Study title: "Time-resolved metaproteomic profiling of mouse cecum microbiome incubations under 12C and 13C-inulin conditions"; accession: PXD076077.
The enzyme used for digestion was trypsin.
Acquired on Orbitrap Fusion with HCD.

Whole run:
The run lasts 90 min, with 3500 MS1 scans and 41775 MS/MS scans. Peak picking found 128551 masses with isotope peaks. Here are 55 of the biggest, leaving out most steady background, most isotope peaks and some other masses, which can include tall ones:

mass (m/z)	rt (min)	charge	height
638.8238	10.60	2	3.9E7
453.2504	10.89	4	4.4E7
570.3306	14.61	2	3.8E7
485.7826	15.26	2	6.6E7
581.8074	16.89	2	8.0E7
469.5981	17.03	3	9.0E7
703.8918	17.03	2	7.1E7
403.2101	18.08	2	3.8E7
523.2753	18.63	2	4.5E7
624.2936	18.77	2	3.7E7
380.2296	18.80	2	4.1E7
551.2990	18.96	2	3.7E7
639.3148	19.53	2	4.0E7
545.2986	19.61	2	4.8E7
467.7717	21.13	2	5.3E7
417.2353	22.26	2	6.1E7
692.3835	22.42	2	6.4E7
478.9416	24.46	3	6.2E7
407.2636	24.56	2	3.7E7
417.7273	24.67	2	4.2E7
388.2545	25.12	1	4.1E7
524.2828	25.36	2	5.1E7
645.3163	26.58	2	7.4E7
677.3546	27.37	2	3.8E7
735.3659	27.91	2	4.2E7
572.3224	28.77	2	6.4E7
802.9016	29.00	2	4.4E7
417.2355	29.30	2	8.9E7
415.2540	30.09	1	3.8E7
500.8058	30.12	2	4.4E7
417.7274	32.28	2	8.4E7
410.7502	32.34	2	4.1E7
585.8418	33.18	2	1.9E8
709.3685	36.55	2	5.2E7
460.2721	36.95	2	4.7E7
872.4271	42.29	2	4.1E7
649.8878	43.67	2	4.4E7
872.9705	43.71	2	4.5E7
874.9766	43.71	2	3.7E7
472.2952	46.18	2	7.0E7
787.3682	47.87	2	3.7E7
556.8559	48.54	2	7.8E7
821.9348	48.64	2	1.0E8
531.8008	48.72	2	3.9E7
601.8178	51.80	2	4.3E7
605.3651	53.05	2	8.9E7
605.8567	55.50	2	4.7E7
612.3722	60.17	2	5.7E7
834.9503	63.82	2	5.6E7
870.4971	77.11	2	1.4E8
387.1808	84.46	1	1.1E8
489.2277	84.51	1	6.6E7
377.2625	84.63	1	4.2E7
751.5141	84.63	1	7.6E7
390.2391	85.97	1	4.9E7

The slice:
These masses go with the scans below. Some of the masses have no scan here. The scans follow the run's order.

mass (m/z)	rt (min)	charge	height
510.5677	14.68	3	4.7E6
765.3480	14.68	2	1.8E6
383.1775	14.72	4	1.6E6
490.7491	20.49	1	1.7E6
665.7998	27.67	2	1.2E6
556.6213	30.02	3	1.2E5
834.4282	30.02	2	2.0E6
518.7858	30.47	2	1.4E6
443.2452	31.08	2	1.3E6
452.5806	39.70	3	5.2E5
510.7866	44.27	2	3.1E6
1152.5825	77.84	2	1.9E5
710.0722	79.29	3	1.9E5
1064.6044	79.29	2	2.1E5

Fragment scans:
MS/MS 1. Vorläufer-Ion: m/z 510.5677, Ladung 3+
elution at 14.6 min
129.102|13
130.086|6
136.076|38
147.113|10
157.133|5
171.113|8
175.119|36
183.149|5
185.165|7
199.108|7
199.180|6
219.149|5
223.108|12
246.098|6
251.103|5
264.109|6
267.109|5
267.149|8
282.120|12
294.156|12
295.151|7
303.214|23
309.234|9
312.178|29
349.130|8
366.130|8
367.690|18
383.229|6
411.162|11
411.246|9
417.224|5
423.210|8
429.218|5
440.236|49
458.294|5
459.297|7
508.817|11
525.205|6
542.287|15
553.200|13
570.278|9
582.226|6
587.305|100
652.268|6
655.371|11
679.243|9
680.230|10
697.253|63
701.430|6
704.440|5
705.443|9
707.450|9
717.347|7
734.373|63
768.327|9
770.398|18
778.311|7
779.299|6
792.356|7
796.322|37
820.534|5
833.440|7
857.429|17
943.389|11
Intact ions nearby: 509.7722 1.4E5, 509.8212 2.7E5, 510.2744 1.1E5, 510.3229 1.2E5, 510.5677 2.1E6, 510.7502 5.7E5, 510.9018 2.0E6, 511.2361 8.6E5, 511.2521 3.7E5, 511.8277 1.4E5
Potential peptides:
#1 GSHENGDVFFQHR [0.99]
What each peak is: y1 175.119, y2 312.178, y3 440.236, y4 587.305, y4++ 294.156, y5 734.373, y5++ 367.690, y6 833.440, y6++ 417.224, b3 282.120, b4 411.162, b5 525.205, b6 582.226, b7 697.253, b7++ 349.130, b8 796.322, b9 943.389, y2-NH3 295.151, y3-NH3 423.210, y4-NH3 570.278, y5-NH3 717.347, b3-H2O 264.109, b7-H2O 679.243, b7-NH3 680.230, b8-H2O 778.311, b8-NH3 779.299, a8 768.327, int(HE) 267.109

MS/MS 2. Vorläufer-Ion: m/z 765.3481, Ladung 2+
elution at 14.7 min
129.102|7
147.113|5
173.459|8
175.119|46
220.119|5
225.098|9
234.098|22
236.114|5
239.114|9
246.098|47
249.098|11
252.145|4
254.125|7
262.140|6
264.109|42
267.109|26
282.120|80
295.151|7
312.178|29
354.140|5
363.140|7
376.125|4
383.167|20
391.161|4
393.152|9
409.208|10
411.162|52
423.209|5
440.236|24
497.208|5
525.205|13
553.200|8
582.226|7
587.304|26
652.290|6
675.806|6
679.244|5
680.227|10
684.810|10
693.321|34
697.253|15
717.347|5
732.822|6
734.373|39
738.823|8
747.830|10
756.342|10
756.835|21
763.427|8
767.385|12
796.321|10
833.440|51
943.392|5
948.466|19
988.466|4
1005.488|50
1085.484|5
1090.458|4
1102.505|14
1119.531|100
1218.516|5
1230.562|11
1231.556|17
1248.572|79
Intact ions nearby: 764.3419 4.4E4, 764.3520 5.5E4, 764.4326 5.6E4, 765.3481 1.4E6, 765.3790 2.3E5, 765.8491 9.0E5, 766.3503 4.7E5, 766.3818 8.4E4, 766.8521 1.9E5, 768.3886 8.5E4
Same neutral mass as scan 1, at another charge and at about the same time. Shared peaks include that scan's b8, b9, y1, y2, y3, y4, y5 and y6.
Potential peptides:
#1 GSHENGDVFFQHR [0.99]
What each peak is: y1 175.119, y2 312.178, y3 440.236, y4 587.304, y5 734.373, y6 833.440, y7 948.466, y8 1005.488, y9 1119.531, y10 1248.572, y11++ 693.321, b3 282.120, b4 411.162, b5 525.205, b6 582.226, b7 697.253, b8 796.321, b9 943.392, b10 1090.458, b11 1218.516, y2-NH3 295.151, y3-NH3 423.209, y5-NH3 717.347, y8-NH3 988.466, y9-NH3 1102.505, y10-H2O 1230.562, y10-NH3 1231.556, y11-NH3++ 684.810, b3-H2O 264.109, b4-H2O 393.152, b7-H2O 679.244, b7-NH3 680.227, a3 254.125, a4 383.167, a5 497.208, parent-H2O++ 756.342, parent-NH3++ 756.835, int(SH) 225.098, int(HE-CO) 239.114, int(HE-H2O) 249.098, int(HE) 267.109, int(SHE) 354.140

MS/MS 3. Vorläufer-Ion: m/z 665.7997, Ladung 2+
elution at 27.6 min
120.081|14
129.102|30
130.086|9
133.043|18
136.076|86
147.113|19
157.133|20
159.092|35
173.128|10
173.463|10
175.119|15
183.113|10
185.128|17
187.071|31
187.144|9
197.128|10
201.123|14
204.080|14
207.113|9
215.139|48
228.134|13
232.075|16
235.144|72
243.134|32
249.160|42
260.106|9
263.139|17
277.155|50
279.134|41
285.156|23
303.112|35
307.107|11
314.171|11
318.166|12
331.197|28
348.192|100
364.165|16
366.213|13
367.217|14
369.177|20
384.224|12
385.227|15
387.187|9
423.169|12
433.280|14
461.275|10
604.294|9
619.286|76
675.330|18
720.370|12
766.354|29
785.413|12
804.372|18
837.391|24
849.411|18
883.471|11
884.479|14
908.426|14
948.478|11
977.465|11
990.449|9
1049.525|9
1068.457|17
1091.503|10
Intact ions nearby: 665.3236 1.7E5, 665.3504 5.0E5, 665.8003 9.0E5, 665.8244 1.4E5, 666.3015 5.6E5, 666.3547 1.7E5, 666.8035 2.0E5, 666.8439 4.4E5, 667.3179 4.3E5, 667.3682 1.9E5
Potential peptides:
#1 YVC(cam)AAFPSAC(cam)GK [0.99]
What each peak is: y1 147.113, y3 364.165, y6 619.286, y7 766.354, y8 837.391, y9 908.426, y10 1068.457, b2 263.139, b3 423.169, y1-H2O 129.102, y1-NH3 130.086, a2 235.144, int(C(cam)AA) 303.112, immonium F 120.081, immonium C(cam) 133.043, immonium Y 136.076

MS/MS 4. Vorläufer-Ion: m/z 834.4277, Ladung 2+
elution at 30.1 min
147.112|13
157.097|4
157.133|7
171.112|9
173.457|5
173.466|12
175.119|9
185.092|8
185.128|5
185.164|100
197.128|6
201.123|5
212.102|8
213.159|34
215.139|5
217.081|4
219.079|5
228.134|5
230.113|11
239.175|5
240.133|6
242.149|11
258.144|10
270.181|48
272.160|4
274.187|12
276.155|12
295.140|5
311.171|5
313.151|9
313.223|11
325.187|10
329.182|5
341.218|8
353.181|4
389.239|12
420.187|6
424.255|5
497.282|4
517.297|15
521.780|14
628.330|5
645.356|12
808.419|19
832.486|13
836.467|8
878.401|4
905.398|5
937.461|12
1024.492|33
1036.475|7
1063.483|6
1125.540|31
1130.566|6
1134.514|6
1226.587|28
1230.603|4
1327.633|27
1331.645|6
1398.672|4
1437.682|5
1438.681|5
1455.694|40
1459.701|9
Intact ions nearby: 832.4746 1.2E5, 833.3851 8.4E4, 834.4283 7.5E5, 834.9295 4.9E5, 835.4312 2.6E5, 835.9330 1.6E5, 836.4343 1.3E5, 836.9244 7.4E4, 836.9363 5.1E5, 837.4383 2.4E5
Potential peptides:
#1 VIGATTTSEYQQIEK [0.99]
What each peak is: y1 147.112, y2 276.155, y3 389.239, y4 517.297, y5 645.356, y6 808.419, y7 937.461, y8 1024.492, y9 1125.540, y10 1226.587, y11 1327.633, y12 1398.672, y13 1455.694, b2 213.159, b3 270.181, b4 341.218, y2-H2O 258.144, y5-NH3 628.330, y13-H2O 1437.682, b5-H2O 424.255, a2 185.164, a4 313.223, int(IG) 171.112, int(GAT-H2O) 212.102, int(SE) 217.081, int(GAT) 230.113, int(QI) 242.149, int(YQQ) 420.187, y13-H2O 13C 1438.681

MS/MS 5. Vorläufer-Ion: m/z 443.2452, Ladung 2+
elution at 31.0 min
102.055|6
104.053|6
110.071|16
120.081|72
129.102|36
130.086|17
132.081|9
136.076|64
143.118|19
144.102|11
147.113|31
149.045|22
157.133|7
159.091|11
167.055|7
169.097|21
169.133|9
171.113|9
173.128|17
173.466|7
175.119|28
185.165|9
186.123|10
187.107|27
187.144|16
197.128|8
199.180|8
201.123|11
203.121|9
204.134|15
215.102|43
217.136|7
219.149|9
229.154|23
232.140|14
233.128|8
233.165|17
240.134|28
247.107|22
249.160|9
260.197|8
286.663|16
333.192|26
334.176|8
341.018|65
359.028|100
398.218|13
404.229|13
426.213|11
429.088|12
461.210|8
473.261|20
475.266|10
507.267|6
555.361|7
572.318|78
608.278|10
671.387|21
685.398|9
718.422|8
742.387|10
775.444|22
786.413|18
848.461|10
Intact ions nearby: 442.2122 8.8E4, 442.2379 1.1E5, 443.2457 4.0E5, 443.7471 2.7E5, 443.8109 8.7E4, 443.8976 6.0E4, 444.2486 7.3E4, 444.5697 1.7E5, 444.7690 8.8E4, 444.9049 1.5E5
Potential peptides:
#1 VDVPAAWK [0.99]
What each peak is: y1 147.113, y2 333.192, y3 404.229, y4 475.266, y5 572.318, y5++ 286.663, y6 671.387, y7 786.413, b2 215.102, y1-H2O 129.102, y1-NH3 130.086, a2 187.107, int(PAA) 240.134, int(PAAW) 426.213, immonium W 159.091

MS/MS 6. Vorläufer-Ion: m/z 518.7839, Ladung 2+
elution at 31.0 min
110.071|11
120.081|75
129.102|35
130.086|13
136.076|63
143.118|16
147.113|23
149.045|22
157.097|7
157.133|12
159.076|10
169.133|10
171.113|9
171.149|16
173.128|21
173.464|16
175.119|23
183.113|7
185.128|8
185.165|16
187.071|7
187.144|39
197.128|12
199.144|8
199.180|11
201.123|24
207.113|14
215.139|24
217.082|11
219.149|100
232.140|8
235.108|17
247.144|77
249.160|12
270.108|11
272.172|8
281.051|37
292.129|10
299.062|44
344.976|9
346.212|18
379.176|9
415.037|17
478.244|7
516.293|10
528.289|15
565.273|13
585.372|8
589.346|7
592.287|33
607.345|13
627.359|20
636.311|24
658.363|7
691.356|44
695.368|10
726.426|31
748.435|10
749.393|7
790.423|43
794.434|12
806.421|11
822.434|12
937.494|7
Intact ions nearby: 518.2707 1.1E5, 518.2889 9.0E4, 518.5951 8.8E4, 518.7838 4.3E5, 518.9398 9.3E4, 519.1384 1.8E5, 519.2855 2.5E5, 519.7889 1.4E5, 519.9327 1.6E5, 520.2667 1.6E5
Potential peptides:
#1 VFVVNVM(ox)GR [0.99]
What each peak is: y1 175.119, y2 232.140, y3 379.176, y4 478.244, y5 592.287, y6 691.356, y7 790.423, y8 937.494, b2 247.144, b3 346.212, y5-CH4SO 528.289, y6-CH4SO 627.359, y7-CH4SO 726.426, a2 219.149, immonium F 120.081

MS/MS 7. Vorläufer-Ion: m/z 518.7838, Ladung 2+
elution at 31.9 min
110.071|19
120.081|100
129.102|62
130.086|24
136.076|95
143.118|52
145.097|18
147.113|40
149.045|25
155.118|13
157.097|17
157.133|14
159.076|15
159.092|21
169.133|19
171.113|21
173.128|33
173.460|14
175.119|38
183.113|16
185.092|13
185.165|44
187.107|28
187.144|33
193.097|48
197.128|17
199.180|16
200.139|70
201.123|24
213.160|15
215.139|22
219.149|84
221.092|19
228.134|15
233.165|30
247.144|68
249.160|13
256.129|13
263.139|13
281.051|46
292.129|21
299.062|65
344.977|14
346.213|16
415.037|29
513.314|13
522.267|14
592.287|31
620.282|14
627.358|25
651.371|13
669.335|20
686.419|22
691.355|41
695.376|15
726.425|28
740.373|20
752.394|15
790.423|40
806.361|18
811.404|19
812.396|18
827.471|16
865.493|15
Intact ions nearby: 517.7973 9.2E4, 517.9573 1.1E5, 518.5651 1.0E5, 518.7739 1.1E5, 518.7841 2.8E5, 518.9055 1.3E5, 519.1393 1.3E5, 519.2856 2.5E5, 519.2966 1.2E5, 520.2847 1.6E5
Same precursor as scan 6. The peaks in common include scan 6's b2, b3, y1, y5, y6 and y7.
Potential peptides:
#1 VFVVNVM(ox)GR [0.99]
What each peak is: y1 175.119, y5 592.287, y6 691.355, y7 790.423, b2 247.144, b3 346.213, y6-CH4SO 627.358, y7-CH4SO 726.425, a2 219.149, immonium F 120.081

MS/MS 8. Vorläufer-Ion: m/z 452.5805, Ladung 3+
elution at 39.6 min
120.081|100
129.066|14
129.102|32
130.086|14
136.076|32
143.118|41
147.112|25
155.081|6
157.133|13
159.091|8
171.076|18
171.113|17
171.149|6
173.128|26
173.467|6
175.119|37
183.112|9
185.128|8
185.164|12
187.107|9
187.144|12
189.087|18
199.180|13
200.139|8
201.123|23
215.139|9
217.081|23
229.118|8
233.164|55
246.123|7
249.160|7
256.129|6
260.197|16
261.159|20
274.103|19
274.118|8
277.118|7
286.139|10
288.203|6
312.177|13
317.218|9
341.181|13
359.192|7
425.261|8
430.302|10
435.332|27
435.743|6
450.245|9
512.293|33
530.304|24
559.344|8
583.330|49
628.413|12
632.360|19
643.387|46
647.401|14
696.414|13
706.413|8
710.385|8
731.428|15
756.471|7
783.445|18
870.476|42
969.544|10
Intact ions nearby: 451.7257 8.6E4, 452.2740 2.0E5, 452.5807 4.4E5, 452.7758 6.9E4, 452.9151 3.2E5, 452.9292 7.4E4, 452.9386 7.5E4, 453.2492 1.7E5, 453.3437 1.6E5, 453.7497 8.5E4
Potential peptides:
#1 TDGLVSSLASIHR [0.99]
What each peak is: y1 175.119, y2 312.177, y3 425.261, y4 512.293, y5 583.330, y6 696.414, y7 783.445, y8 870.476, y8++ 435.743, y9 969.544, b2 217.081, b3 274.103, a2 189.087, int(DGL) 286.139, int(SSLA) 359.192

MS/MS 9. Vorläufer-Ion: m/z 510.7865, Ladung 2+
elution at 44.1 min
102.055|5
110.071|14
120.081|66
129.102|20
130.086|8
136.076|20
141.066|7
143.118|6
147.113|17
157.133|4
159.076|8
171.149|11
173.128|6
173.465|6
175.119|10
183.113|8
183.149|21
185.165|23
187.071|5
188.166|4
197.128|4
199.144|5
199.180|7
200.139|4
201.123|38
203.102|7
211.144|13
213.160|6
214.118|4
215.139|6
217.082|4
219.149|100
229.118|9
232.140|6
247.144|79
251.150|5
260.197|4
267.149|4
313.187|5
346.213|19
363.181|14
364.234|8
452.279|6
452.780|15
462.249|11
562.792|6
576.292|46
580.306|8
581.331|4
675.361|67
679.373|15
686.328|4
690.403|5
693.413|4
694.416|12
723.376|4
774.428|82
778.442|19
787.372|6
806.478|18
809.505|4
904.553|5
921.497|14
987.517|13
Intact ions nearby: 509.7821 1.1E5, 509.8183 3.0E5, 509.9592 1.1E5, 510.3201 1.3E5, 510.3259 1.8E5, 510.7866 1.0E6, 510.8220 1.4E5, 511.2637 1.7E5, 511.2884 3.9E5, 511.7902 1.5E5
Relative to scan 7, this peptide measures about 15.99 Da lighter. Shared peaks include scan 7's b2, b3 and y1. Shifted by that mass: scan 7's y5 to 576.292, y6 to 675.361, y7 to 774.428.
Potential peptides:
#1 VFVVNVMGR [0.99]
What each peak is: y1 175.119, y2 232.140, y3 363.181, y4 462.249, y5 576.292, y6 675.361, y7 774.428, y8 921.497, b2 247.144, b3 346.213, a2 219.149, int(VV-CO) 171.149, int(VV) 199.144, int(VN) 214.118, int(VVN) 313.187, immonium F 120.081

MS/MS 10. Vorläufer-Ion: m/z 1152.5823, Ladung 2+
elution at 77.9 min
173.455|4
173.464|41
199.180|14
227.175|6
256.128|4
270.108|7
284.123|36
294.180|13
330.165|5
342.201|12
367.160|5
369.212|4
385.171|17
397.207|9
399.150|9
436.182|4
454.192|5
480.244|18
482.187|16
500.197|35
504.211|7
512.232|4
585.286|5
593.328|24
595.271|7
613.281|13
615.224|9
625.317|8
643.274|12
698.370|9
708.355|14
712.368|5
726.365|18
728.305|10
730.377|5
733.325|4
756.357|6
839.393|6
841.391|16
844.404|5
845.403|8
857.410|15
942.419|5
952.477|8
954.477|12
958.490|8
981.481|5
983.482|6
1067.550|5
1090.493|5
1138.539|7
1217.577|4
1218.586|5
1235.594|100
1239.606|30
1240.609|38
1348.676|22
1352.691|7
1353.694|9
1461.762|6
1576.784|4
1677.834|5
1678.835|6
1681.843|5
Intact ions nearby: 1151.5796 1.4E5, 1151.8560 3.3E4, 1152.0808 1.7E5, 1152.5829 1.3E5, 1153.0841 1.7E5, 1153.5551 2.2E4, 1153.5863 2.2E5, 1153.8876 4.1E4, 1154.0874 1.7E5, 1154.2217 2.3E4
Potential peptides:
#1 ILDPGETDILPGELMDIGEFK as its M+2 isotope [0.99]
What each peak is: y2 294.180, y4 480.244, y5 593.328, y6 708.355, y7 839.393, y8 952.477, y10 1138.539, y11 1235.594, y12 1348.676, y13 1461.762, y14 1576.784, y15 1677.834, b2 227.175, b3 342.201, b6 625.317, b7 726.365, b8 841.391, b9 954.477, b10 1067.550, y11-H2O 1217.577, a2 199.180, a7 698.370, int(DPG) 270.108, int(PGE) 284.123, int(TDI) 330.165, int(PGET) 385.171, int(LPGE) 397.207, int(DPGE) 399.150, int(PGETD) 500.197, int(PGETDI) 613.281, int(PGELMD) 643.274, y11-H2O 13C 1218.586, y15 13C 1678.835

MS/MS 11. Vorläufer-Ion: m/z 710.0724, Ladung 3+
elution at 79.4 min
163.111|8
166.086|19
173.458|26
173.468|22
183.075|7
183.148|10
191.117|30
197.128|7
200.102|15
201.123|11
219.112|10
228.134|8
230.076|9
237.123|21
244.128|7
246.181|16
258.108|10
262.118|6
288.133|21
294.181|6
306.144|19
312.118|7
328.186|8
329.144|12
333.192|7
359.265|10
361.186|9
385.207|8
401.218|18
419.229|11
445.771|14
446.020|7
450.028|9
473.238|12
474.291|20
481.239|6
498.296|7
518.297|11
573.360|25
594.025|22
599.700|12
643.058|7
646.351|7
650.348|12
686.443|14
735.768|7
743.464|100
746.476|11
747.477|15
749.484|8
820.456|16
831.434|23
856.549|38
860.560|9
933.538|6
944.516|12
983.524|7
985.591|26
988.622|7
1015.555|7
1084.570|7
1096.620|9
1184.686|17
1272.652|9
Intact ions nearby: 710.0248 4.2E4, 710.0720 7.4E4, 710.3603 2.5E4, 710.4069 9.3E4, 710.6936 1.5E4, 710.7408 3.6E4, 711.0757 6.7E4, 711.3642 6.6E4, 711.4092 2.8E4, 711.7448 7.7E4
Potential peptides:
#1 AFSLVQQGIAQELGIVDIVK [0.99]
What each peak is: y2 246.181, y3 359.265, y4 474.291, y5 573.360, y6 686.443, y7 743.464, y8 856.549, y9 985.591, y11 1184.686, b2 219.112, b3 306.144, b4 419.229, b5 518.297, b6 646.351, b8 831.434, b9 944.516, b10 1015.555, b12 1272.652, y10-NH3 1096.620, b3-H2O 288.133, b4-H2O 401.218, a2 191.117, int(AQ) 200.102, int(SL) 201.123, int(VQ) 228.134, int(QE) 258.108, int(IVD) 328.186, int(AQE) 329.144, int(GIVD) 385.207

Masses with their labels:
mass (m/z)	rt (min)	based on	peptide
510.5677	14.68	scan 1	GSHENGDVFFQHR
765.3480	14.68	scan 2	GSHENGDVFFQHR
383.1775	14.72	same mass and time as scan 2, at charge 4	GSHENGDVFFQHR
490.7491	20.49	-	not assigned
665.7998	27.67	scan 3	YVC(cam)AAFPSAC(cam)GK
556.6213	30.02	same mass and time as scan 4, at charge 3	VIGATTTSEYQQIEK
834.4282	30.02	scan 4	VIGATTTSEYQQIEK
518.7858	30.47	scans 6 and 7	VFVVNVM(ox)GR
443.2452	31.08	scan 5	VDVPAAWK
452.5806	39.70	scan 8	TDGLVSSLASIHR
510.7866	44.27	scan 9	VFVVNVMGR
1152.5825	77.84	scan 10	ILDPGETDILPGELMDIGEFK as its M+2 isotope
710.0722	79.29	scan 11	AFSLVQQGIAQELGIVDIVK
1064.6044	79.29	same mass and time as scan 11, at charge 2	AFSLVQQGIAQELGIVDIVK